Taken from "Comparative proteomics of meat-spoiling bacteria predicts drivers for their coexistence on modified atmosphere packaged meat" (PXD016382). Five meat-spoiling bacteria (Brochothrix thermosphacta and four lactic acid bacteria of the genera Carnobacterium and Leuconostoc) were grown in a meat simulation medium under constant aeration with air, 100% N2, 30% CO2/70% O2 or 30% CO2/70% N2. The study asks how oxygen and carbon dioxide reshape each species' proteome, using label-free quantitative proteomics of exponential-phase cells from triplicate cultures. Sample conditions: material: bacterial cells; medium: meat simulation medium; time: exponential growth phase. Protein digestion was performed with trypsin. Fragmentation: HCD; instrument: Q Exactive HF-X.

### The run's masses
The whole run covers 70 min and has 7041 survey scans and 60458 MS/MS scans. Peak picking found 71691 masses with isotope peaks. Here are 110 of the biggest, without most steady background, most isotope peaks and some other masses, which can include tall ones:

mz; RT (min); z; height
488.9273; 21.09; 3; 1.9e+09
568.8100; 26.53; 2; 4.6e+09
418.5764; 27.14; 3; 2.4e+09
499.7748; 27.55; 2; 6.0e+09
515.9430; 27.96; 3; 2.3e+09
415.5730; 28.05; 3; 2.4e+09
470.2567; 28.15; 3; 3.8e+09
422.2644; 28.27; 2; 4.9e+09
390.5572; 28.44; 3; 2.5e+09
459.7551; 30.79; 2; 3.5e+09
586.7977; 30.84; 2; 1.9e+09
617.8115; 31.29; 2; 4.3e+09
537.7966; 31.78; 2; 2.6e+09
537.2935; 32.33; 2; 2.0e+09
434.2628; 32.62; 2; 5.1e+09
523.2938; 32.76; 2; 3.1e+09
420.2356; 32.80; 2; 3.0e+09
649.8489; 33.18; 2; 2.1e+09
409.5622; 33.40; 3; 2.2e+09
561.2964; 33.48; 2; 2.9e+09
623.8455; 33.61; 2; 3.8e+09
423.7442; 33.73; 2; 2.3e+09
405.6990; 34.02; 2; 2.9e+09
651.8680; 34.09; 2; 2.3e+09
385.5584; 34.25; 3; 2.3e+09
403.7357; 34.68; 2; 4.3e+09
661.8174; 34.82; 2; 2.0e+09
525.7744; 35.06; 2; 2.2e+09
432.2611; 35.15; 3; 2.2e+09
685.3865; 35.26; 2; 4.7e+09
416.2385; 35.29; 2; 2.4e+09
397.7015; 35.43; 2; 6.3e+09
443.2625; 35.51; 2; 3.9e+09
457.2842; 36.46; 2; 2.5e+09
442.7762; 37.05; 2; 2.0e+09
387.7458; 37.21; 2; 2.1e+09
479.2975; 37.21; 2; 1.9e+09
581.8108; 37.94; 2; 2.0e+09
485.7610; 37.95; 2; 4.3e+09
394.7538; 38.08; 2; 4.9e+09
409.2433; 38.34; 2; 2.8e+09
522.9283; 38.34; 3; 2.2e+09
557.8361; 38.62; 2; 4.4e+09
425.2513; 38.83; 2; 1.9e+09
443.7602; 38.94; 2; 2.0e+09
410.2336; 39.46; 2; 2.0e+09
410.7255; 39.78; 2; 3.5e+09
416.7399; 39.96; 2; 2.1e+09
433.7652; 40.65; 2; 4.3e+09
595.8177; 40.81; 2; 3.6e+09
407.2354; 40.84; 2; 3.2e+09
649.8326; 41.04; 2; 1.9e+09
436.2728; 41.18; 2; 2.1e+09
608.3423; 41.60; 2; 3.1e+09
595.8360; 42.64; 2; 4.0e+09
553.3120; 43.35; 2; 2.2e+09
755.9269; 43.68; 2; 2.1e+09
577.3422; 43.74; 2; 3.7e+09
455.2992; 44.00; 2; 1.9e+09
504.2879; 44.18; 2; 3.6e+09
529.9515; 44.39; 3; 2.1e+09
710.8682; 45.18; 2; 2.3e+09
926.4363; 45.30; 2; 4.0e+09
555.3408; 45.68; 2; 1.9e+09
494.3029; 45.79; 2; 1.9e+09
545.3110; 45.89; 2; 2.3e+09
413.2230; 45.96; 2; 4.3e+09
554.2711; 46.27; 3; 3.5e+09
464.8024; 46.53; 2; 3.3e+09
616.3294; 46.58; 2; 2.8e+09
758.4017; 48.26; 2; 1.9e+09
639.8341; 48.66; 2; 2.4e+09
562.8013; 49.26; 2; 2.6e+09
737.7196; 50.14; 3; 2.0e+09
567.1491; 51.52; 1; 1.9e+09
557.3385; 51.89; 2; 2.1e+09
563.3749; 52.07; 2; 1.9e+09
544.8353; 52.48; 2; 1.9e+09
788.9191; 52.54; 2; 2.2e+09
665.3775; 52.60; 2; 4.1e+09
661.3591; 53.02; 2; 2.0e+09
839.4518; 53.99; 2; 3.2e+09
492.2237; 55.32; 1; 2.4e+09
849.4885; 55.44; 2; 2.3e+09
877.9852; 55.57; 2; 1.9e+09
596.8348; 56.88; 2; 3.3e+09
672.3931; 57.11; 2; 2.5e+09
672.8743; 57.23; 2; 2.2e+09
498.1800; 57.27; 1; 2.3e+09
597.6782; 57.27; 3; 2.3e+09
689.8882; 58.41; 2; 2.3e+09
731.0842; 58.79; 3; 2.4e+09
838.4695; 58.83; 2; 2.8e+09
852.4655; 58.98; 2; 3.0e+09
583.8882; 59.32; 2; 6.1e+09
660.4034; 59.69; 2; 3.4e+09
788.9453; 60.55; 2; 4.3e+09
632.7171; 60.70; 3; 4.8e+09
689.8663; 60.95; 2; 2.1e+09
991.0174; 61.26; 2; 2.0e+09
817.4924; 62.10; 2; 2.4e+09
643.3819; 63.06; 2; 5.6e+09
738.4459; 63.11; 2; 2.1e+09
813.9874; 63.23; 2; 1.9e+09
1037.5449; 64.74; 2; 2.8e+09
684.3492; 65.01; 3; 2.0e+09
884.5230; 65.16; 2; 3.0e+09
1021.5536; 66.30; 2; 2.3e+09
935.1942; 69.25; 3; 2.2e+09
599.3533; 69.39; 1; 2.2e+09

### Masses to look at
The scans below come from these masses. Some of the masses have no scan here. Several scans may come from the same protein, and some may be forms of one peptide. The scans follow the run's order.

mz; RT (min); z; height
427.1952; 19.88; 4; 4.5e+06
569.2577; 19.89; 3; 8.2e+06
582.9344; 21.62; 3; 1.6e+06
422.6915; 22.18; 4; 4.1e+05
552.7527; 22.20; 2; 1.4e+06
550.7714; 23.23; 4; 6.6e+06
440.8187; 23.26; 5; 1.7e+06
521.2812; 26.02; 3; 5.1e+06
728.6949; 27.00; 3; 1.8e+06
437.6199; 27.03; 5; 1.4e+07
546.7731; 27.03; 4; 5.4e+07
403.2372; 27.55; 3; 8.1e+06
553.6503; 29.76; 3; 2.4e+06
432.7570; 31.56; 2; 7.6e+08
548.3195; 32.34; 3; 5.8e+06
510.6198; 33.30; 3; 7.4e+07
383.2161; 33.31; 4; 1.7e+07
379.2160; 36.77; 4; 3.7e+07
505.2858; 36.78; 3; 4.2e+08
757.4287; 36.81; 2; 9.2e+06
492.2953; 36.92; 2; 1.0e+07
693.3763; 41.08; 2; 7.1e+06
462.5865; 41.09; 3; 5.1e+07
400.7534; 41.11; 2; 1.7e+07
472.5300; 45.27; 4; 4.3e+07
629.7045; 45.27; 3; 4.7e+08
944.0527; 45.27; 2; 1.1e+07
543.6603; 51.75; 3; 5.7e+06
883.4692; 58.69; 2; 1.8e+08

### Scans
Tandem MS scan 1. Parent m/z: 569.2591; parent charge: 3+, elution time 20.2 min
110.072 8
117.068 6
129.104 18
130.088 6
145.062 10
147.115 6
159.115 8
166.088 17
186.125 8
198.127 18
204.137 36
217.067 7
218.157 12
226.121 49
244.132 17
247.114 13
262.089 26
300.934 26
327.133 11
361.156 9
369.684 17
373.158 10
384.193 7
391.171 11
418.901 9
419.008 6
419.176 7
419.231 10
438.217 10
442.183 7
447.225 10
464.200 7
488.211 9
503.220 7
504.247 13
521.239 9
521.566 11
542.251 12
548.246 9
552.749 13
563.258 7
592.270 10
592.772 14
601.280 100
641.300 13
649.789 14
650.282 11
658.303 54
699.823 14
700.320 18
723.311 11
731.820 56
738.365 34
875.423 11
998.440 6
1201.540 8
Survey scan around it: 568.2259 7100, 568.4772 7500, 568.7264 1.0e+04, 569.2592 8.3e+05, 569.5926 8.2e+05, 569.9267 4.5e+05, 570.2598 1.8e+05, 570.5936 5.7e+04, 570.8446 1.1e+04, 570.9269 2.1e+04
Explained peaks:
* 147.115 = y1
* 204.137 = y2
* 447.225 = y5
* 504.247 = y6
* 641.300 = y7
* 738.365 = y8
* 369.684 = y8++
* 875.423 = y9
* 438.217 = y9++
* 552.749 = y11++
* 1201.540 = y12
* 601.280 = y12++
* 658.303 = y13++
* 731.820 = y14++
* 521.239 = y15+++
* 145.062 = b2
* 244.132 = b3
* 391.171 = b4
* 129.104 = y1-H2O
* 130.088 = y1-NH3
* 186.125 = y2-H2O
* 592.270 = y12-H2O++
* 592.772 = y12-NH3++
* 649.789 = y13-NH3++
* 699.823 = y14-CH4SO++
* 723.311 = y14-NH3++
* 226.121 = b3-H2O
* 373.158 = b4-H2O
* 650.282 = b13-NH3++
* 117.068 = a2
* 563.258 = precursor-H2O+++
* 247.114 = int(VM[+15.9949])
* 262.089 = int(M[+15.9949]N)
* 327.133 = int(PND)
* 361.156 = int(VM[+15.9949]N)
* 110.072 = H immonium
* 700.320 = y14-CH4SO++ 13C
Candidate sequences:
#1 GSVM[+15.9949]NPNDHPHGGGEGK - 0.99
Protein: Large ribosomal subunit protein uL2 (rplB, A0A1D2JV97)

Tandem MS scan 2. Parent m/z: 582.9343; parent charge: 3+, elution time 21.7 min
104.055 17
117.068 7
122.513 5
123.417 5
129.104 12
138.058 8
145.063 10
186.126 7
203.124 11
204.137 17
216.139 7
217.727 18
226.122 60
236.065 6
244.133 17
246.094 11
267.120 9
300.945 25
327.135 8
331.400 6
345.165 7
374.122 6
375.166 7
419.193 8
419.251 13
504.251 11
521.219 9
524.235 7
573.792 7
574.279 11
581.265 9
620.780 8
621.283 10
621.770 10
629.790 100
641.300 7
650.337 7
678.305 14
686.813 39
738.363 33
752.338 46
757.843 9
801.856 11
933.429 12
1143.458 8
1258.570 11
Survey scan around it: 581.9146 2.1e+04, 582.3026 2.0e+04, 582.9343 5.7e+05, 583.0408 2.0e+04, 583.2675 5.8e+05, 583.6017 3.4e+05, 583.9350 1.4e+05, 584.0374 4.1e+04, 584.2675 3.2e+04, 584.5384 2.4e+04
Compared with scan 1, the neutral mass is about 41.03 Da heavier. The peaks in common include scan 1's b2, b3, y2, y6, y7 and y8. Moved by the same mass, divided by the ion's charge: scan 1's y14++ to 752.338.
Explained peaks:
* 204.137 = y2
* 504.251 = y6
* 641.300 = y7
* 738.363 = y8
* 524.235 = y10++
* 581.265 = y11++
* 1258.570 = y12
* 629.790 = y12++
* 686.813 = y13++
* 752.338 = y14++
* 801.856 = y15++
* 145.063 = b2
* 244.133 = b3
* 129.104 = y1-H2O
* 186.126 = y2-H2O
* 620.780 = y12-H2O++
* 621.283 = y12-NH3++
* 678.305 = y13-NH3++
* 226.122 = b3-H2O
* 117.068 = a2
* 216.139 = a3
* 246.094 = int(MN)
* 327.135 = int(PND)
* 345.165 = int(VMN)
* 521.219 = int(PNDH[+57.0215])
* 104.055 = M immonium
Candidate sequences:
#1 GSVMNPNDH[+57.0215]PHGGGEGK - 0.65
#2 GSVMNPND[+57.0215]HPHGGGEGK - 0.10
Localization is not certain.
Protein: Large ribosomal subunit protein uL2 (rplB, A0A1D2JV97), if the peptide is right

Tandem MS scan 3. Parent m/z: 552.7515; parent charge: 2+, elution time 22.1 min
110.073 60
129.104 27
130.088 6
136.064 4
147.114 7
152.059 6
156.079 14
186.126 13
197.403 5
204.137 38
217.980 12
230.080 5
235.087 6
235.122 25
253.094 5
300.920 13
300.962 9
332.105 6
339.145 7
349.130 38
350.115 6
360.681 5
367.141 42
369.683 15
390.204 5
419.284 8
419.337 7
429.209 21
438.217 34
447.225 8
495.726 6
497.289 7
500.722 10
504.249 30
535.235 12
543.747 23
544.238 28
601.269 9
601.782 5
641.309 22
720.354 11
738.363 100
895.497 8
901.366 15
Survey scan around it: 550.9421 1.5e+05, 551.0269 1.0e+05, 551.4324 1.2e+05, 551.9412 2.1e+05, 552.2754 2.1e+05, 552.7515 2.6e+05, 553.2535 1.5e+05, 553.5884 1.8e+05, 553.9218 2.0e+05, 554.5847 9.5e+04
Compared with scan 1, this peptide measures about 601.27 Da lighter. Shared peaks include that scan's y1, y2, y5, y6, y7, y8, y8++ and y9++.
Explained peaks:
* 147.114 = y1
* 204.137 = y2
* 390.204 = y4
* 447.225 = y5
* 504.249 = y6
* 641.309 = y7
* 738.363 = y8
* 369.683 = y8++
* 438.217 = y9++
* 495.726 = y10++
* 230.080 = b2
* 367.141 = b3
* 901.366 = b9
* 129.104 = y1-H2O
* 130.088 = y1-NH3
* 186.126 = y2-H2O
* 720.354 = y8-H2O
* 360.681 = y8-H2O++
* 349.130 = b3-H2O
* 350.115 = b3-NH3
* 339.145 = a3
* 543.747 = precursor-H2O++
* 544.238 = precursor-NH3++
* 235.122 = int(HP)
* 253.094 = int(DH)
* 535.235 = int(PHGGGE)
* 110.073 = H immonium
Candidate sequences:
#1 NDHPHGGGEGK - 0.99
Protein: Large ribosomal subunit protein uL2 (rplB, A0A1D2JV97)

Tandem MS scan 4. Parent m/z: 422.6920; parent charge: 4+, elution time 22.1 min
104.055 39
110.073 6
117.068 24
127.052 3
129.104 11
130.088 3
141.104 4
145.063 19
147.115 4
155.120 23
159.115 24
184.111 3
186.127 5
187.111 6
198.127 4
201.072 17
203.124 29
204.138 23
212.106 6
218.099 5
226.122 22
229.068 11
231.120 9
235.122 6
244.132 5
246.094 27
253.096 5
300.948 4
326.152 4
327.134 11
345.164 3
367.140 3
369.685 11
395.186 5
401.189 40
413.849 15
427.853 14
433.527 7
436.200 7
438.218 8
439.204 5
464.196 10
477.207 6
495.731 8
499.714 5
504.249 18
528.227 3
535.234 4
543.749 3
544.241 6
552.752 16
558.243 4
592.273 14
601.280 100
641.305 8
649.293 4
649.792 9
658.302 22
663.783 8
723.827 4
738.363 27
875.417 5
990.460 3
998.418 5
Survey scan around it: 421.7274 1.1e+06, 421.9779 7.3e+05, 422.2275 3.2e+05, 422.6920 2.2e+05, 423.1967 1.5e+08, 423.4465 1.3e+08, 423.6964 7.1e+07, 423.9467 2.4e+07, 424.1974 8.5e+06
Explained peaks:
* 147.115 = y1
* 204.138 = y2
* 504.249 = y6
* 641.305 = y7
* 738.363 = y8
* 369.685 = y8++
* 875.417 = y9
* 438.218 = y9++
* 990.460 = y10
* 495.731 = y10++
* 552.752 = y11++
* 601.280 = y12++
* 401.189 = y12+++
* 658.302 = y13++
* 439.204 = y13+++
* 127.052 = b2
* 226.122 = b3
* 433.527 = b13+++
* 129.104 = y1-H2O
* 130.088 = y1-NH3
* 186.127 = y2-H2O
* 187.111 = y2-NH3
* 543.749 = y11-H2O++
* 592.273 = y12-H2O++
* 649.293 = y13-H2O++
* 198.127 = a3
* 184.111 = int(NP-CO)
* 212.106 = int(NP)
* 235.122 = int(HP)
* 253.096 = int(DH)
* 326.152 = int(NPN)
* 327.134 = int(PND)
* 367.140 = int(NDH)
* 464.196 = int(PNDH)
* 535.234 = int(PHGGGE)
* 104.055 = M immonium
* 110.073 = H immonium
Candidate sequences:
#1 GS[-18.0106]VM[+15.9949]NPNDHPHGGGEGK - 0.30
#2 GSVM[+15.9949]NPND[-18.0106]HPHGGGEGK - 0.25
Localization is not certain.
Protein: Large ribosomal subunit protein uL2 (rplB, A0A1D2JV97), if the peptide is right

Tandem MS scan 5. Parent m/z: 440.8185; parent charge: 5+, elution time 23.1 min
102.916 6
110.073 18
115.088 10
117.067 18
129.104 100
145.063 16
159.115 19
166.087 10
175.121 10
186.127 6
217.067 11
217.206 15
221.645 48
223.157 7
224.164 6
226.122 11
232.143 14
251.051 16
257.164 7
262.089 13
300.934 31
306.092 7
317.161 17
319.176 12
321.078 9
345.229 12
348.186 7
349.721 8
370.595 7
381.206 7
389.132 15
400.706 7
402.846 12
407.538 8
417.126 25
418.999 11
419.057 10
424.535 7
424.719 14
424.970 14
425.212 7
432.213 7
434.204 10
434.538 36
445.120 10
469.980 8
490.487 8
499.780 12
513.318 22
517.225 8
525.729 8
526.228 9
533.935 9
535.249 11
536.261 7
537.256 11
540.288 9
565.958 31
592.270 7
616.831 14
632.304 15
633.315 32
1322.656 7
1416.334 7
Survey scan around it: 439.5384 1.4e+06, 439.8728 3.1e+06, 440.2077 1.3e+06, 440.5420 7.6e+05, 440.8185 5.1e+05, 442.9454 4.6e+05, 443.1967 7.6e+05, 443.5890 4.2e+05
Explained peaks:
* 175.121 = y1
* 232.143 = y2
* 345.229 = y3
* 221.645 = y4++
* 513.318 = y5
* 257.164 = y5++
* 349.721 = y7++
* 499.780 = y11++
* 616.831 = y13++
* 565.958 = y17+++
* 145.063 = b2
* 226.122 = b3-H2O
* 117.067 = a2
* 110.073 = H immonium
Candidate sequences:
#1 GSVM[+15.9949]NPNDHPHGGGEGKAPIGR - 0.90
Protein: Large ribosomal subunit protein uL2 (rplB, A0A1D2JV97)

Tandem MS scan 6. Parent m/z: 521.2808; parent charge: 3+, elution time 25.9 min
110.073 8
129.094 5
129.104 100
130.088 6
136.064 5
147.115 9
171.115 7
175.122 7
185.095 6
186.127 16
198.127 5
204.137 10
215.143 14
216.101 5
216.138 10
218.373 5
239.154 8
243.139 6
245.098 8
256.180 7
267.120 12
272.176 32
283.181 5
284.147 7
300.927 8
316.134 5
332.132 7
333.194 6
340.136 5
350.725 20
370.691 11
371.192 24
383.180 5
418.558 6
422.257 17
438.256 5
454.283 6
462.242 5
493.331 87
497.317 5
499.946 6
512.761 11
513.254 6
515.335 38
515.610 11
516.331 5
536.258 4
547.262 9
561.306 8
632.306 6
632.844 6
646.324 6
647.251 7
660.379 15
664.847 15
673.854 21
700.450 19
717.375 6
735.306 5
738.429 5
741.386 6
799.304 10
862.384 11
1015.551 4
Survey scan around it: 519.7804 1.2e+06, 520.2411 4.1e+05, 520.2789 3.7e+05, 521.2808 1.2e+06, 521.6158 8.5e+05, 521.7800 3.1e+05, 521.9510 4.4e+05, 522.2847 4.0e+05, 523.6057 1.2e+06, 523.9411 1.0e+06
Explained peaks:
* 147.115 = y1
* 204.137 = y2
* 515.335 = y5
* 700.450 = y7
* 350.725 = y7++
* 673.854 = y12++
* 717.375 = y13++
* 216.138 = b2
* 547.262 = b5
* 862.384 = b7
* 129.104 = y1-H2O
* 130.088 = y1-NH3
* 186.127 = y2-H2O
* 497.317 = y5-H2O
* 664.847 = y12-H2O++
* 198.127 = b2-H2O
* 499.946 = precursor-CH4SO+++
* 515.610 = precursor-NH3+++
Candidate sequences:
#1 KSPM[+15.9949]SPW[+31.9898]GKPTLGK - 0.40
Protein: Large ribosomal subunit protein uL2 (rplB, A0A1D2JV97), if the peptide is right

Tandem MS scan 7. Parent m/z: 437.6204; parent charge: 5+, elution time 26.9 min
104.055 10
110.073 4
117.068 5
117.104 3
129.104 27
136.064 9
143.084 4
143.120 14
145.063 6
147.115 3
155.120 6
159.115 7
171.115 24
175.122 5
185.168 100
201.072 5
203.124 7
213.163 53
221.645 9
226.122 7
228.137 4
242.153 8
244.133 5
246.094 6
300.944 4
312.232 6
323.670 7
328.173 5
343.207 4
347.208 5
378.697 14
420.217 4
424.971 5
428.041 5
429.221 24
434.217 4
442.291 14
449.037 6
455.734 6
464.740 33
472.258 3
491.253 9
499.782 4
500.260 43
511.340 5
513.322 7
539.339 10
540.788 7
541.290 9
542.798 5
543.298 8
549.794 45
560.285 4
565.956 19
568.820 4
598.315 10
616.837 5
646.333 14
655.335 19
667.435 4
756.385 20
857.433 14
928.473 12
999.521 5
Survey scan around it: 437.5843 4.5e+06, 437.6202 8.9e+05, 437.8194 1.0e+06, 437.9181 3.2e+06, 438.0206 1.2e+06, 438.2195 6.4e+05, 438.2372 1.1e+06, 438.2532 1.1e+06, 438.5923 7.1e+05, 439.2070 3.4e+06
Relative to scan 5, this peptide measures about 15.99 Da lighter. Shared peaks include that scan's b2, y1, y4++, y5, y11++, y13++ and y17+++.
Explained peaks:
* 175.122 = y1
* 221.645 = y4++
* 513.322 = y5
* 499.782 = y11++
* 616.837 = y13++
* 565.956 = y17+++
* 145.063 = b2
* 244.133 = b3
* 226.122 = b3-H2O
* 117.068 = a2
* 434.217 = precursor-NH3^5
* 104.055 = M immonium
* 110.073 = H immonium
Candidate sequences:
#1 GSVMNPNDHPHGGGEGKAPIGR - 0.90
Protein: Large ribosomal subunit protein uL2 (rplB, A0A1D2JV97)

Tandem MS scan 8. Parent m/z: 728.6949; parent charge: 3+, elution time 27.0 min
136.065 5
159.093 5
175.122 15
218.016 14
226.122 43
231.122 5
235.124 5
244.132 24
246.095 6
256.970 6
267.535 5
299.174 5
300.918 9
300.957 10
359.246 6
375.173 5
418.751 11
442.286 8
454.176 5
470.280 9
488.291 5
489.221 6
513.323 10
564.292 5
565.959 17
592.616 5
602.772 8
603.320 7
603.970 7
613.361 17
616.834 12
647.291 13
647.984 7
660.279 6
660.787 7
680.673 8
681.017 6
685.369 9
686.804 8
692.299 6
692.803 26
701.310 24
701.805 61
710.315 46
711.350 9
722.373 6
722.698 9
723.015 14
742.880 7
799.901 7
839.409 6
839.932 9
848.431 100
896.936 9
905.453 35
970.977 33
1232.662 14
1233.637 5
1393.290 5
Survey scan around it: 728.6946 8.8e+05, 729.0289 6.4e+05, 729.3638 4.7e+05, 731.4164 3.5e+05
Same neutral mass as scan 7, in a different charge state and at about the same time. The peaks in common include that scan's b3, y1, y5 and y13++.
Explained peaks:
* 175.122 = y1
* 442.286 = y4
* 513.323 = y5
* 1232.662 = y13
* 616.834 = y13++
* 685.369 = y14++
* 742.880 = y15++
* 799.901 = y16++
* 848.431 = y17++
* 905.453 = y18++
* 970.977 = y19++
* 680.673 = y20+++
* 244.132 = b3
* 375.173 = b4
* 489.221 = b5
* 839.932 = y17-NH3++
* 896.936 = y18-NH3++
* 226.122 = b3-H2O
* 722.698 = precursor-H2O+++
* 723.015 = precursor-NH3+++
* 231.122 = int(VM)
* 235.124 = int(HP)
* 246.095 = int(MN)
Candidate sequences:
#1 GSVMNPNDHPHGGGEGKAPIGR - 0.90
Protein: Large ribosomal subunit protein uL2 (rplB, A0A1D2JV97)

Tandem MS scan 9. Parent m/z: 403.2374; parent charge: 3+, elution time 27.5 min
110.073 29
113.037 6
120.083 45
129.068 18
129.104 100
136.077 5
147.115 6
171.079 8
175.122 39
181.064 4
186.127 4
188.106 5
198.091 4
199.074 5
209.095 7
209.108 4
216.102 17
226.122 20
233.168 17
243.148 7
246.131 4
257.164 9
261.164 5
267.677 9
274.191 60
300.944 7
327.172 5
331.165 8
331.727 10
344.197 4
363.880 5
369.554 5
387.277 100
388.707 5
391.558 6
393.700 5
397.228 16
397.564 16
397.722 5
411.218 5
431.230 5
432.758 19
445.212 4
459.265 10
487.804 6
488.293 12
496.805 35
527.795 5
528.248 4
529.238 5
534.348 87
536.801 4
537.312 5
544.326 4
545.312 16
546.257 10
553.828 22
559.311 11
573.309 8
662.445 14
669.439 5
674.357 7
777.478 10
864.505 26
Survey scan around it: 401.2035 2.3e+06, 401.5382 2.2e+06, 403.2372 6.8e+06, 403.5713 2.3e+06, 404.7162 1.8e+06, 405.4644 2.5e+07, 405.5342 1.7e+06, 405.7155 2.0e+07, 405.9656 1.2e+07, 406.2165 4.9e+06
Explained peaks:
* 175.122 = y1
* 274.191 = y2
* 387.277 = y3
* 534.348 = y4
* 267.677 = y4++
* 662.445 = y5
* 331.727 = y5++
* 777.478 = y6
* 864.505 = y7
* 432.758 = y7++
* 496.805 = y8++
* 553.828 = y9++
* 369.554 = y9+++
* 216.102 = b2
* 344.197 = b3
* 431.230 = b4
* 546.257 = b5
* 674.357 = b6
* 411.218 = b7++
* 257.164 = y2-NH3
* 487.804 = y8-H2O++
* 488.293 = y8-NH3++
* 545.312 = y9-NH3++
* 198.091 = b2-H2O
* 199.074 = b2-NH3
* 327.172 = b3-NH3
* 528.248 = b5-H2O
* 529.238 = b5-NH3
* 188.106 = a2
* 397.564 = precursor-NH3+++
* 233.168 = int(FI-CO)
* 243.148 = int(NK)
* 261.164 = int(FI)
* 331.165 = int(KSD)
* 445.212 = int(NKSD)
* 459.265 = int(KSDK)
* 120.083 = F immonium
Candidate sequences:
#1 TNKSDKFIVR - 0.99
Protein: Large ribosomal subunit protein uL2 (rplB, A0A1D2JV97)

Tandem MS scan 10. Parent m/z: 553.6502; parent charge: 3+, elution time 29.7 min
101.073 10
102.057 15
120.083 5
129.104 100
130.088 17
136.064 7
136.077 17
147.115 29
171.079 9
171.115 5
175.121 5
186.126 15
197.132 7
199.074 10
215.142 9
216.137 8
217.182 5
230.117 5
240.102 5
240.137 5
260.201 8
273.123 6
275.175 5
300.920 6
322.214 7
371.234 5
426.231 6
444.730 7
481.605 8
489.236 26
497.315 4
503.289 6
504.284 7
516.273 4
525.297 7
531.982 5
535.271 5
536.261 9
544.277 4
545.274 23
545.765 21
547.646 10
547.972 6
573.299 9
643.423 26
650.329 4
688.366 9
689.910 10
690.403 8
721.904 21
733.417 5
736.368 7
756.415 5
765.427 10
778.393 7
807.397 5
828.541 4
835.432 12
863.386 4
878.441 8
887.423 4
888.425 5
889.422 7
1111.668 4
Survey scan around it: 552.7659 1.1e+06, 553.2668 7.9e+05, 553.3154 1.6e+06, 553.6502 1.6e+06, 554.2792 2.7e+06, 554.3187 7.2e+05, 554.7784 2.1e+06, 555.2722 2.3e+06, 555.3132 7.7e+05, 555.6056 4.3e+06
Explained peaks:
* 147.115 = y1
* 643.423 = y6
* 322.214 = y6++
* 828.541 = y8
* 1111.668 = y10
* 721.904 = y13++
* 481.605 = y13+++
* 765.427 = y14++
* 216.137 = b2
* 887.423 = b8
* 756.415 = b14++
* 129.104 = y1-H2O
* 130.088 = y1-NH3
* 733.417 = y14-CH4SO++
* 531.982 = precursor-CH4SO+++
* 888.425 = b8 13C
Candidate sequences:
#1 KSPM[+15.9949]SPWGKPTLGKK via the M+1 peak - 0.80
#2 KSPMSPW[+15.9949]GKPTLGKK via the M+1 peak - 0.05
Localization is not certain.
Protein: Large ribosomal subunit protein uL2 (rplB, A0A1D2JV97)

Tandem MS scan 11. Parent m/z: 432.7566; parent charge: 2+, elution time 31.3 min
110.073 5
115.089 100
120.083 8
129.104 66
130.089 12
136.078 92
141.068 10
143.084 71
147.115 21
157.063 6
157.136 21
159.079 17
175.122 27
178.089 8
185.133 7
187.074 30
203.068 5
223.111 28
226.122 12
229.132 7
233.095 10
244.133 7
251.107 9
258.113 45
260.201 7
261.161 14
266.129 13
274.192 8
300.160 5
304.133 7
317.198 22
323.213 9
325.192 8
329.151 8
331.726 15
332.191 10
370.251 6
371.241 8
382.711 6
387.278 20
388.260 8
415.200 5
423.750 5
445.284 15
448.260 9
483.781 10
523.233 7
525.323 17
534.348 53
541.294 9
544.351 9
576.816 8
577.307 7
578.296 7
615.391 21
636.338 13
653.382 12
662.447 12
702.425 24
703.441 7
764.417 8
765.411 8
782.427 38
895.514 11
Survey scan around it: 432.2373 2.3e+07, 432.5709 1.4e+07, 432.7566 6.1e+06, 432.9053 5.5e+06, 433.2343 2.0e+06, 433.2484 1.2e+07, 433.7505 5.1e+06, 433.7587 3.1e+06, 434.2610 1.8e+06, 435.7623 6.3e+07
Compared with scan 9, the neutral mass is about 343.19 Da lighter. Recurring here: that scan's y1, y2, y3, y4, y5 and y5++. Moved by the same mass: that scan's b5 to 203.068 (b2 here).
Explained peaks:
* 175.122 = y1
* 274.192 = y2
* 387.278 = y3
* 534.348 = y4
* 662.447 = y5
* 331.726 = y5++
* 203.068 = b2
* 370.251 = y3-NH3
* 323.213 = y5-NH3++
* 423.750 = precursor-H2O++
* 120.083 = F immonium
Candidate sequences:
#1 SDKFIVR - 0.99
Protein: Large ribosomal subunit protein uL2 (rplB, A0A1D2JV97)

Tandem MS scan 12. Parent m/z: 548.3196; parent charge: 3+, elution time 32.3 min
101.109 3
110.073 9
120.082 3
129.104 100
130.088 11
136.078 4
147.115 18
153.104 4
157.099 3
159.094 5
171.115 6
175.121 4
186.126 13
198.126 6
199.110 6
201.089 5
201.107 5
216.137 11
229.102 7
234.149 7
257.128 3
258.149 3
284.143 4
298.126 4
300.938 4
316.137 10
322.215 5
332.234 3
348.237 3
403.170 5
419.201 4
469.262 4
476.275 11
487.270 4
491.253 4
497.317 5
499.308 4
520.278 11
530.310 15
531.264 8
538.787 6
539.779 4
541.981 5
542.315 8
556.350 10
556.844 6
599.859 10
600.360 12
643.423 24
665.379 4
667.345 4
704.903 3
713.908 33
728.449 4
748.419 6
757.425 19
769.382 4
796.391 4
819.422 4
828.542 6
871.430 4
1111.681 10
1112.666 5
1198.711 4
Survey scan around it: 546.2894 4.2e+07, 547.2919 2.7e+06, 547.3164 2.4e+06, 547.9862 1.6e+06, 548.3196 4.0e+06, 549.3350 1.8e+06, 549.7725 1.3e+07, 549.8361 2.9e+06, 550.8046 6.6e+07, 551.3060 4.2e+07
Explained peaks:
* 147.115 = y1
* 332.234 = y3
* 643.423 = y6
* 322.215 = y6++
* 828.542 = y8
* 1111.681 = y10
* 1198.711 = y11
* 599.859 = y11++
* 665.379 = y12++
* 713.908 = y13++
* 476.275 = y13+++
* 757.425 = y14++
* 216.137 = b2
* 157.099 = b3++
* 531.264 = b5
* 871.430 = b8
* 748.419 = b14++
* 129.104 = y1-H2O
* 130.088 = y1-NH3
* 704.903 = y13-H2O++
* 198.126 = b2-H2O
* 199.110 = b2-NH3
* 257.128 = b5-H2O++
* 796.391 = b7-H2O
* 101.109 = a1
* 541.981 = precursor-H2O+++
* 171.115 = int(LG)
* 186.126 = int(GK)
* 201.107 = int(PM-CO)
* 229.102 = int(PM)
* 284.143 = int(PW)
* 298.126 = int(SPM-H2O)
* 316.137 = int(SPM)
* 403.170 = int(SPMS)
* 469.262 = int(PWGK)
* 497.317 = int(PTLGK)
* 159.094 = W immonium
* 542.315 = precursor-H2O+++ 13C
* 600.360 = y11++ 13C
Candidate sequences:
#1 KSPMSPWGKPTLGKK via the M+1 peak - 0.99
Protein: Large ribosomal subunit protein uL2 (rplB, A0A1D2JV97)

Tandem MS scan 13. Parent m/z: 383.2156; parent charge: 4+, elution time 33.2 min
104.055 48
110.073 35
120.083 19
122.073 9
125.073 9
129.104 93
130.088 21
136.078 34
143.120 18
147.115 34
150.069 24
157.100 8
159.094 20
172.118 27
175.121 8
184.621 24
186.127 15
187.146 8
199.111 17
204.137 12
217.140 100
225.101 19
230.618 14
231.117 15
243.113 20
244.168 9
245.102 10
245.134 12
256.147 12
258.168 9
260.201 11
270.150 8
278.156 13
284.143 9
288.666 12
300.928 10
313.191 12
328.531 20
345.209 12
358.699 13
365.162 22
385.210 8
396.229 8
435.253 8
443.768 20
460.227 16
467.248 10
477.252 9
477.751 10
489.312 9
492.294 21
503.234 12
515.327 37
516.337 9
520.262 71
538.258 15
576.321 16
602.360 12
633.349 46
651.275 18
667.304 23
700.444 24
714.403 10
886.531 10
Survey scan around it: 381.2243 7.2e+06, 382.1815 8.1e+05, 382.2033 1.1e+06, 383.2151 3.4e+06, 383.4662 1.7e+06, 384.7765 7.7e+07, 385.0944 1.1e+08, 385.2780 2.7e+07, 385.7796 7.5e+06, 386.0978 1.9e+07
Explained peaks:
* 147.115 = y1
* 204.137 = y2
* 515.327 = y5
* 258.168 = y5++
* 700.444 = y7
* 886.531 = y8
* 443.768 = y8++
* 492.294 = y9++
* 328.531 = y9+++
* 313.191 = b3
* 157.100 = b3++
* 460.227 = b4
* 230.618 = b4++
* 129.104 = y1-H2O
* 130.088 = y1-NH3
* 186.127 = y2-H2O
* 435.253 = y8-NH3++
* 199.111 = b2-NH3
* 396.229 = b4-CH4SO
* 104.055 = M immonium
* 159.094 = W immonium
Candidate sequences:
#1 KSPM[+15.9949]SPWGKPTLGK - 0.99
Protein: Large ribosomal subunit protein uL2 (rplB, A0A1D2JV97)

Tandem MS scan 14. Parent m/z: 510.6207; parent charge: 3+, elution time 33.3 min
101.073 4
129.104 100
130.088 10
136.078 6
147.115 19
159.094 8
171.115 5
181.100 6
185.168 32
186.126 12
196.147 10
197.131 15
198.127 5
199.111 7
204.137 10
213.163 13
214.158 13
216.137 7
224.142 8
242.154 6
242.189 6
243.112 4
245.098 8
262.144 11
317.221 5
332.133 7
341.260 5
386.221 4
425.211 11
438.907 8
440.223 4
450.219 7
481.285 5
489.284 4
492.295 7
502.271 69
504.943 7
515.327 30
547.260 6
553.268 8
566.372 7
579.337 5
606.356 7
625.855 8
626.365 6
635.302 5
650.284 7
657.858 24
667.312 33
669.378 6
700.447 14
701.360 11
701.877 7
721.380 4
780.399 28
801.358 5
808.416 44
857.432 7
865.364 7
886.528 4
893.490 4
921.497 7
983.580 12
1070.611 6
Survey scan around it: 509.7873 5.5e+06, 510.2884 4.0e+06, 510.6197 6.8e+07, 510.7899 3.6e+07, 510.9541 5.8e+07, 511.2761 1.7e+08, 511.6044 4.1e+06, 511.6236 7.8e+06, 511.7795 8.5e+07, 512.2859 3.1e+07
The same neutral mass as scan 13, in a different charge state and at about the same time. Shared peaks include scan 13's y1, y2, y5, y7, y8 and y9++.
Explained peaks:
* 147.115 = y1
* 204.137 = y2
* 317.221 = y3
* 515.327 = y5
* 700.447 = y7
* 886.528 = y8
* 983.580 = y9
* 492.295 = y9++
* 1070.611 = y10
* 657.858 = y12++
* 438.907 = y12+++
* 216.137 = b2
* 547.260 = b5
* 129.104 = y1-H2O
* 130.088 = y1-NH3
* 186.126 = y2-H2O
* 625.855 = y12-CH4SO++
* 198.127 = b2-H2O
* 199.111 = b2-NH3
* 489.284 = precursor-CH4SO+++
* 504.943 = precursor-NH3+++
* 332.133 = int(SPM[+15.9949])
* 159.094 = W immonium
Candidate sequences:
#1 KSPM[+15.9949]SPWGKPTLGK - 0.90
Protein: Large ribosomal subunit protein uL2 (rplB, A0A1D2JV97)
Another precursor seems to contribute: QLINQYDK [z=2] - b2 242.154, y2 262.144, y3 425.211, y4 553.268, y5 667.312, y6 780.399, y7 893.490

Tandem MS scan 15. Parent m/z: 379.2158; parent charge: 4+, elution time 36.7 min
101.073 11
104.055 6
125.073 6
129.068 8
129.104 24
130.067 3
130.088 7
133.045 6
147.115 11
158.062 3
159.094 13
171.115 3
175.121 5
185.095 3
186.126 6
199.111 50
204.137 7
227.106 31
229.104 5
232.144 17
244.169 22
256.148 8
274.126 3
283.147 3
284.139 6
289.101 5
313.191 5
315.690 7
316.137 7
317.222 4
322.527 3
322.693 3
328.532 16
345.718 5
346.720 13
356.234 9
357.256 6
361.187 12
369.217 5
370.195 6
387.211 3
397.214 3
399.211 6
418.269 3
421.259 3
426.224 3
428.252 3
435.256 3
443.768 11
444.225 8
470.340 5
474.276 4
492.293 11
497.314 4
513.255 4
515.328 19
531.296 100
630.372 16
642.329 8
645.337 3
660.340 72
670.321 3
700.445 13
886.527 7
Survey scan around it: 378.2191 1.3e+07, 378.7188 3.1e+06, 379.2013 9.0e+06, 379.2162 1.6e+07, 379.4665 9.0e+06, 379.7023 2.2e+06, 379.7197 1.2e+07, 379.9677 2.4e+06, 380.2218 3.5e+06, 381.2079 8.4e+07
Against scan 13, this peptide measures about 16.00 Da lighter. The peaks in common include that scan's y1, y2, y5, y7, y8, y8++, y9++ and y9+++.
Explained peaks:
* 147.115 = y1
* 204.137 = y2
* 317.222 = y3
* 418.269 = y4
* 515.328 = y5
* 700.445 = y7
* 886.527 = y8
* 443.768 = y8++
* 492.293 = y9++
* 328.532 = y9+++
* 313.191 = b3
* 129.104 = y1-H2O
* 130.088 = y1-NH3
* 186.126 = y2-H2O
* 497.314 = y5-H2O
* 435.256 = y8-NH3++
* 199.111 = b2-NH3
* 426.224 = b4-H2O
* 513.255 = b5-H2O
* 316.137 = int(SPM)
* 369.217 = int(PTLG)
* 104.055 = M immonium
* 159.094 = W immonium
Candidate sequences:
#1 KSPMSPWGKPTLGK - 0.99
Protein: Large ribosomal subunit protein uL2 (rplB, A0A1D2JV97)

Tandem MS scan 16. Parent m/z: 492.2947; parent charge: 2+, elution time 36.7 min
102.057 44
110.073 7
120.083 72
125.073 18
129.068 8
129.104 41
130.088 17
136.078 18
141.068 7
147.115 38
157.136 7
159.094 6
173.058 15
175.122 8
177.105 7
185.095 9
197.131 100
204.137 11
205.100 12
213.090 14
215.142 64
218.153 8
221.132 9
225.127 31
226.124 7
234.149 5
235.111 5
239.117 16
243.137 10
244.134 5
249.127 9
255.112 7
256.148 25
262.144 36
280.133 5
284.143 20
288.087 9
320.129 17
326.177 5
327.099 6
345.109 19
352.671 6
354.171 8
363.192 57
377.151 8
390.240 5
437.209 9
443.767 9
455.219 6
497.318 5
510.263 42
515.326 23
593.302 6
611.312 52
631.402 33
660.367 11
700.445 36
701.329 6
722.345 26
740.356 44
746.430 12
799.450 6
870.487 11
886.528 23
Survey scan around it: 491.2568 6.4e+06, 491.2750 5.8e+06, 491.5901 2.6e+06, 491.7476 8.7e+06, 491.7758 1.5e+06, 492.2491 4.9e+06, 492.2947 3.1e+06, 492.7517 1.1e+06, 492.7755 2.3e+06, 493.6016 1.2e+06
Compared with scan 15, this peptide measures about 530.26 Da lighter. The peaks in common include scan 15's y1, y2, y5, y7, y8 and y8++.
Explained peaks:
* 147.115 = y1
* 204.137 = y2
* 515.326 = y5
* 700.445 = y7
* 886.528 = y8
* 443.767 = y8++
* 284.143 = b2
* 129.104 = y1-H2O
* 130.088 = y1-NH3
* 497.318 = y5-H2O
* 256.148 = a2
* 159.094 = W immonium
Candidate sequences:
#1 PWGKPTLGK - 0.98
Protein: Large ribosomal subunit protein uL2 (rplB, A0A1D2JV97)

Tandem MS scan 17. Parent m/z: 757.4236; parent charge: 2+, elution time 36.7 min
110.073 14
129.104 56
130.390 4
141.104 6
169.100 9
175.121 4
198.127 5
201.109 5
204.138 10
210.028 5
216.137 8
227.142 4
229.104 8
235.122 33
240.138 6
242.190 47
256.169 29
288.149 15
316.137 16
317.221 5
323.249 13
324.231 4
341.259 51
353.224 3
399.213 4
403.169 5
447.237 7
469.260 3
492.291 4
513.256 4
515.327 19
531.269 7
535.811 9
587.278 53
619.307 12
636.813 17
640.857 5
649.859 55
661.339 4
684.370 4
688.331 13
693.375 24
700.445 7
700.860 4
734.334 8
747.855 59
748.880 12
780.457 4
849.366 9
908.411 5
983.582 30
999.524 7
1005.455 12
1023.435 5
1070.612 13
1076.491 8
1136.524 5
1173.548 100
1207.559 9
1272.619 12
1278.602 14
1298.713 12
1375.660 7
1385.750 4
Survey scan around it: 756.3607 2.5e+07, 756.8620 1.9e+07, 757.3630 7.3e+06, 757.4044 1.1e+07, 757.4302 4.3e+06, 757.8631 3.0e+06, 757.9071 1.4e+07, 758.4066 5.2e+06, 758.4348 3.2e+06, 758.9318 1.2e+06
The same neutral mass as scan 15, in a different charge state and at about the same time. The peaks in common include scan 15's y2, y3, y5, y7 and y9++.
Explained peaks:
* 204.138 = y2
* 317.221 = y3
* 515.327 = y5
* 700.445 = y7
* 983.582 = y9
* 492.291 = y9++
* 1070.612 = y10
* 535.811 = y10++
* 1298.713 = y12
* 649.859 = y12++
* 1385.750 = y13
* 693.375 = y13++
* 216.137 = b2
* 531.269 = b5
* 999.524 = b9
* 684.370 = b13++
* 129.104 = y1-H2O
* 640.857 = y12-H2O++
* 198.127 = b2-H2O
* 513.256 = b5-H2O
* 316.137 = int(SPM)
* 403.169 = int(SPMS)
* 469.260 = int(PWGK)
Candidate sequences:
#1 KSPMSPWGKPTLGK - 0.99
Protein: Large ribosomal subunit protein uL2 (rplB, A0A1D2JV97)
Another precursor seems to contribute: LKVPAGVDDGQQMR [z=2] - y1 175.121, b2 242.190, b3 341.259, y5 619.307, y6 734.334, y7 849.366, y9 1005.455, y10 1076.491, y11 1173.548, y12 1272.619

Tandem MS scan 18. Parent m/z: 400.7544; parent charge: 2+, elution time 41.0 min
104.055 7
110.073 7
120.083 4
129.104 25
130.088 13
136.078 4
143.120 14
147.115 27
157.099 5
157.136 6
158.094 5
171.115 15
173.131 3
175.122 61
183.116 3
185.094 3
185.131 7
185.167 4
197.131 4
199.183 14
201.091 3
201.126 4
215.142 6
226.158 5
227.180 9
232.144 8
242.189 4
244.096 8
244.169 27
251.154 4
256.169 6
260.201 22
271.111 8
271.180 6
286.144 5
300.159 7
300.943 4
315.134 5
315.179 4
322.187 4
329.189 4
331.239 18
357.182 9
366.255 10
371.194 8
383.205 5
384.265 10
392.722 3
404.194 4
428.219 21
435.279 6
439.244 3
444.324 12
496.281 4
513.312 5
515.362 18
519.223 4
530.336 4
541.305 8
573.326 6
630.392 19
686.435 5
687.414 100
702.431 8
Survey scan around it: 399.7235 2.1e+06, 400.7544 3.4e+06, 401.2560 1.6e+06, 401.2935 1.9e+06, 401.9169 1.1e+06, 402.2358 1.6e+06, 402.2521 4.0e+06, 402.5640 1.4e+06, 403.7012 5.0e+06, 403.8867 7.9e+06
Explained peaks:
* 147.115 = y1
* 260.201 = y2
* 331.239 = y3
* 444.324 = y4
* 515.362 = y5
* 630.392 = y6
* 687.414 = y7
* 171.115 = b2
* 286.144 = b3
* 357.182 = b4
* 541.305 = b6
* 129.104 = y1-H2O
* 130.088 = y1-NH3
* 242.189 = y2-H2O
* 143.120 = a2
* 329.189 = a4
* 513.312 = a6
* 157.136 = int(AL-CO)
* 185.131 = int(AL)
* 244.096 = int(GN[+0.9840]A)
* 256.169 = int(ALA)
* 300.159 = int(N[+0.9840]AL)
Candidate sequences:
#1 IGN[+0.9840]ALALK - 0.98
Protein: Large ribosomal subunit protein uL2 (rplB, A0A1D2JV97)

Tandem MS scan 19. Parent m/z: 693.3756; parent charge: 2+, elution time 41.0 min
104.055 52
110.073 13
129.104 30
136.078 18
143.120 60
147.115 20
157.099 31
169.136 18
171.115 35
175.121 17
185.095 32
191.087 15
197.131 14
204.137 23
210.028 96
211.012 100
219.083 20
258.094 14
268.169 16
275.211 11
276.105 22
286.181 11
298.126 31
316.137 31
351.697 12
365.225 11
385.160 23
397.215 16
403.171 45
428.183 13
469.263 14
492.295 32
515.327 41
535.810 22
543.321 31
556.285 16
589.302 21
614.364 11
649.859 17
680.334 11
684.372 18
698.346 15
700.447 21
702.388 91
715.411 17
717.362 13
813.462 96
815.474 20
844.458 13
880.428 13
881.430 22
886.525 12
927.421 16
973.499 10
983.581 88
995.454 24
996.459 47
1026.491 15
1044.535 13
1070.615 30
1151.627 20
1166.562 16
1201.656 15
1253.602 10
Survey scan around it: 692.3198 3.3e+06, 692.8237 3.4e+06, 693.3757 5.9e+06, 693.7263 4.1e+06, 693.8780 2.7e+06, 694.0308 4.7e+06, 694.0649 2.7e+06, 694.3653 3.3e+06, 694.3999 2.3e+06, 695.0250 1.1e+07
Compared with scan 17, the neutral mass is about 128.10 Da lighter. The peaks in common include scan 17's y2, y5, y7, y9, y9++, y10, y10++ and y12++. Shifted by that mass: that scan's b5 to 403.171 (b4 here).
Explained peaks:
* 147.115 = y1
* 204.137 = y2
* 515.327 = y5
* 700.447 = y7
* 886.525 = y8
* 983.581 = y9
* 492.295 = y9++
* 1070.615 = y10
* 535.810 = y10++
* 1201.656 = y11
* 649.859 = y12++
* 185.095 = b2
* 316.137 = b3
* 403.171 = b4
* 129.104 = y1-H2O
* 298.126 = b3-H2O
* 385.160 = b4-H2O
* 157.099 = a2
* 684.372 = precursor-H2O++
* 469.263 = int(PWGK)
* 104.055 = M immonium
Candidate sequences:
#1 SPMSPWGKPTLGK - 0.99
Protein: Large ribosomal subunit protein uL2 (rplB, A0A1D2JV97)
Another precursor seems to contribute: MSGIDYQGDEIR [z=2] - y1 175.121, b2 219.083, b3 276.105, y5 589.302, y6 717.362, y7 880.428, y8 995.454

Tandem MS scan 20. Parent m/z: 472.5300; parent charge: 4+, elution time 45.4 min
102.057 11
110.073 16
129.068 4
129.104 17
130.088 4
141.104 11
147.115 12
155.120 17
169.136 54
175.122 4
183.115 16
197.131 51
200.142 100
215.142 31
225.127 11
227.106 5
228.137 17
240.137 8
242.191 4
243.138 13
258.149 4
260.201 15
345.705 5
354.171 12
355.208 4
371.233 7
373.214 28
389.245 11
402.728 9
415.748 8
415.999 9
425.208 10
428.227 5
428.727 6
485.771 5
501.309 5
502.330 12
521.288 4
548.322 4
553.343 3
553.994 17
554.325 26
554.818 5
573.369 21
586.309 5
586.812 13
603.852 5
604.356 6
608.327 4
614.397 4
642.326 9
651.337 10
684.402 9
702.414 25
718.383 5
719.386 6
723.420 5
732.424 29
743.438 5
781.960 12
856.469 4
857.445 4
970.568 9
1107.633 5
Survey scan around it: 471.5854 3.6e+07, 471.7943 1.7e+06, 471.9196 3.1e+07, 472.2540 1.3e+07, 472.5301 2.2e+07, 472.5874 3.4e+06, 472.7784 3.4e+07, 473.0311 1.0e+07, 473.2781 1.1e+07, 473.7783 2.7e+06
Explained peaks:
* 147.115 = y1
* 373.214 = y3
* 501.309 = y4
* 614.397 = y5
* 743.438 = y6
* 970.568 = y8
* 1107.633 = y9
* 554.325 = y9++
* 603.852 = y10++
* 732.424 = y13++
* 781.960 = y14++
* 553.994 = y15+++
* 415.748 = y15++++
* 228.137 = b2
* 129.104 = y1-H2O
* 130.088 = y1-NH3
* 258.149 = y2-H2O
* 723.420 = y13-H2O++
* 200.142 = a2
* 371.233 = int(ELK)
* 553.343 = int(PVGTVV)
* 102.057 = E immonium
* 110.073 = H immonium
* 415.999 = y15++++ 13C
* 604.356 = y10++ 13C
Candidate sequences:
#1 NIPVGTVVHNIELKPEK - 0.99
Protein: Large ribosomal subunit protein uL2 (rplB, A0A1D2JV97)

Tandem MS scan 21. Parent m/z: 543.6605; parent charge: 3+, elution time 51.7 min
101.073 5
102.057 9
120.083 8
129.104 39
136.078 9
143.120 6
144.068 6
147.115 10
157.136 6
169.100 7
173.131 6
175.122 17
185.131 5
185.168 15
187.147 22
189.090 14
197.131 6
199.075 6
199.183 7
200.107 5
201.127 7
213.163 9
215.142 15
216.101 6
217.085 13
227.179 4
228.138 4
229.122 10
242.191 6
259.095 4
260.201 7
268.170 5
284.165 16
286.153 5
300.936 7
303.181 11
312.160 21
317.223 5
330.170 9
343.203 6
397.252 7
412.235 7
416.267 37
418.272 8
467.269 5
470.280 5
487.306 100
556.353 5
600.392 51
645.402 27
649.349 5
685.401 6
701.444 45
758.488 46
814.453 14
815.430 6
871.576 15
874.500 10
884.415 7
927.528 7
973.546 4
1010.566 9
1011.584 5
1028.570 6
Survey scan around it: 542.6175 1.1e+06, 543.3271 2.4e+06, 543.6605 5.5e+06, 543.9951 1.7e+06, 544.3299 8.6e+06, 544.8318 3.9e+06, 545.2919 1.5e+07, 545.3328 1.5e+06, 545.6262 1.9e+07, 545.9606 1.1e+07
Explained peaks:
* 175.122 = y1
* 303.181 = y2
* 416.267 = y3
* 487.306 = y4
* 600.392 = y5
* 701.444 = y6
* 242.191 = b2
* 556.353 = b5
* 685.401 = b6
* 343.203 = b6++
* 927.528 = b8
* 1028.570 = b9
* 286.153 = y2-NH3
* 470.280 = y4-NH3
* 1010.566 = b9-H2O
* 312.160 = int(TVE-H2O)
* 330.170 = int(TVE)
* 101.073 = Q immonium
* 102.057 = E immonium
Candidate sequences:
#1 IKNTVEELTIALQR via the M+1 peak - 0.98
Protein: RNA polymerase sigma factor SigB (sigB, A0A1D2KBV1)

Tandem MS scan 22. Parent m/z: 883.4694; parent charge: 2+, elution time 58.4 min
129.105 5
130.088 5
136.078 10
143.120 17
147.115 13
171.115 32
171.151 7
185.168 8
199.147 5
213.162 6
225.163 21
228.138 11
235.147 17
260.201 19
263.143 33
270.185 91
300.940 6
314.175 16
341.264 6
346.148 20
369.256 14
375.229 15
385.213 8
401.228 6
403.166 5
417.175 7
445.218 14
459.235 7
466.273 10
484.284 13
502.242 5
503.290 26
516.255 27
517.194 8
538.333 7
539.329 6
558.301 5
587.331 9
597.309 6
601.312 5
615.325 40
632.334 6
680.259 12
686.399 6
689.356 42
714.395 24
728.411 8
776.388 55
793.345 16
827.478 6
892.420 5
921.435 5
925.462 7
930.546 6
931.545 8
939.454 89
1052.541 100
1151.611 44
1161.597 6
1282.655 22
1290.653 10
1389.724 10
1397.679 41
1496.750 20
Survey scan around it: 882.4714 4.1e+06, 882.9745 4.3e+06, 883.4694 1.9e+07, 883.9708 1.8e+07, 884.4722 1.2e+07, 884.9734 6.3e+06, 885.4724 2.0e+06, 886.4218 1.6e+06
Explained peaks:
* 147.115 = y1
* 260.201 = y2
* 375.229 = y3
* 503.290 = y5
* 632.334 = y6
* 689.356 = y7
* 776.388 = y8
* 939.454 = y9
* 1052.541 = y10
* 1151.611 = y11
* 1282.655 = y12
* 1397.679 = y13
* 1496.750 = y14
* 171.115 = b2
* 270.185 = b3
* 369.256 = b4
* 484.284 = b5
* 615.325 = b6
* 714.395 = b7
* 827.478 = b8
* 129.105 = y1-H2O
* 130.088 = y1-NH3
* 921.435 = y9-H2O
* 466.273 = b5-H2O
* 597.309 = b6-H2O
* 143.120 = a2
* 587.331 = a6
* 686.399 = a7
* 171.151 = int(VV-CO)
* 185.168 = int(LV-CO)
* 199.147 = int(VV)
* 213.162 = int(LV)
* 314.175 = int(VVD)
* 346.148 = int(VDM)
* 445.218 = int(VVDM)
* 459.235 = int(DMVI)
* 136.078 = Y immonium
Candidate sequences:
#1 GLVVDMVIYSGEGADIK - 0.99
Protein: Large ribosomal subunit protein uL2 (rplB, A0A1D2JV97)

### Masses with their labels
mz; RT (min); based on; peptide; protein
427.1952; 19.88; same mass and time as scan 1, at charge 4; GSVM[+15.9949]NPNDHPHGGGEGK; rplB
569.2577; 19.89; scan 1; GSVM[+15.9949]NPNDHPHGGGEGK; rplB
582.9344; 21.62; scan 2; GSVMNPNDH[+57.0215]PHGGGEGK (uncertain); rplB, if the peptide is right
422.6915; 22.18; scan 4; GS[-18.0106]VM[+15.9949]NPNDHPHGGGEGK (only a guess); rplB, if the peptide is right
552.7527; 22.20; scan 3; NDHPHGGGEGK; rplB
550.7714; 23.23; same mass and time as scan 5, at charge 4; GSVM[+15.9949]NPNDHPHGGGEGKAPIGR; rplB
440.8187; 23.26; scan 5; GSVM[+15.9949]NPNDHPHGGGEGKAPIGR; rplB
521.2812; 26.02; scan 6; KSPM[+15.9949]SPW[+31.9898]GKPTLGK (only a guess); rplB, if the peptide is right
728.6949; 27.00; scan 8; GSVMNPNDHPHGGGEGKAPIGR; rplB
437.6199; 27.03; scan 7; GSVMNPNDHPHGGGEGKAPIGR; rplB
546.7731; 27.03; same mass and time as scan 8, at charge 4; GSVMNPNDHPHGGGEGKAPIGR; rplB
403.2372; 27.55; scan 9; TNKSDKFIVR; rplB
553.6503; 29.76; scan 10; KSPM[+15.9949]SPWGKPTLGKK via the M+1 peak (site uncertain); rplB
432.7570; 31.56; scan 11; SDKFIVR; rplB
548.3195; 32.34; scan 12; KSPMSPWGKPTLGKK via the M+1 peak; rplB
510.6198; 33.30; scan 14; KSPM[+15.9949]SPWGKPTLGK; rplB
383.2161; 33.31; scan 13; KSPM[+15.9949]SPWGKPTLGK; rplB
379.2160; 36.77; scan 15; KSPMSPWGKPTLGK; rplB
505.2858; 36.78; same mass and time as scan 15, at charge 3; KSPMSPWGKPTLGK; rplB
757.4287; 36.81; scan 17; KSPMSPWGKPTLGK; rplB
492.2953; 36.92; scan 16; PWGKPTLGK; rplB
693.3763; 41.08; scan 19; SPMSPWGKPTLGK; rplB
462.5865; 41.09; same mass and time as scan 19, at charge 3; SPMSPWGKPTLGK; rplB
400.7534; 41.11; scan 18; IGN[+0.9840]ALALK; rplB
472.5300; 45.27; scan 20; NIPVGTVVHNIELKPEK; rplB
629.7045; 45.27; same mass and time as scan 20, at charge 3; NIPVGTVVHNIELKPEK; rplB
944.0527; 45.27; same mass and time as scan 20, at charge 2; NIPVGTVVHNIELKPEK; rplB
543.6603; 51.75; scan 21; IKNTVEELTIALQR via the M+1 peak; sigB
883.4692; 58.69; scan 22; GLVVDMVIYSGEGADIK; rplB

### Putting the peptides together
- Scans 1, 3, 5, 7, 8, 9, 10, 11, 12, 13, 14, 15, 16, 17, 18, 19, 20 and 22: 12 peptides of Large ribosomal subunit protein uL2 (rplB, A0A1D2JV97). These scans cover residues 109-150, 223-259 and 264-273 of its 277 residues. Scans 2, 4 and 6 may belong here too.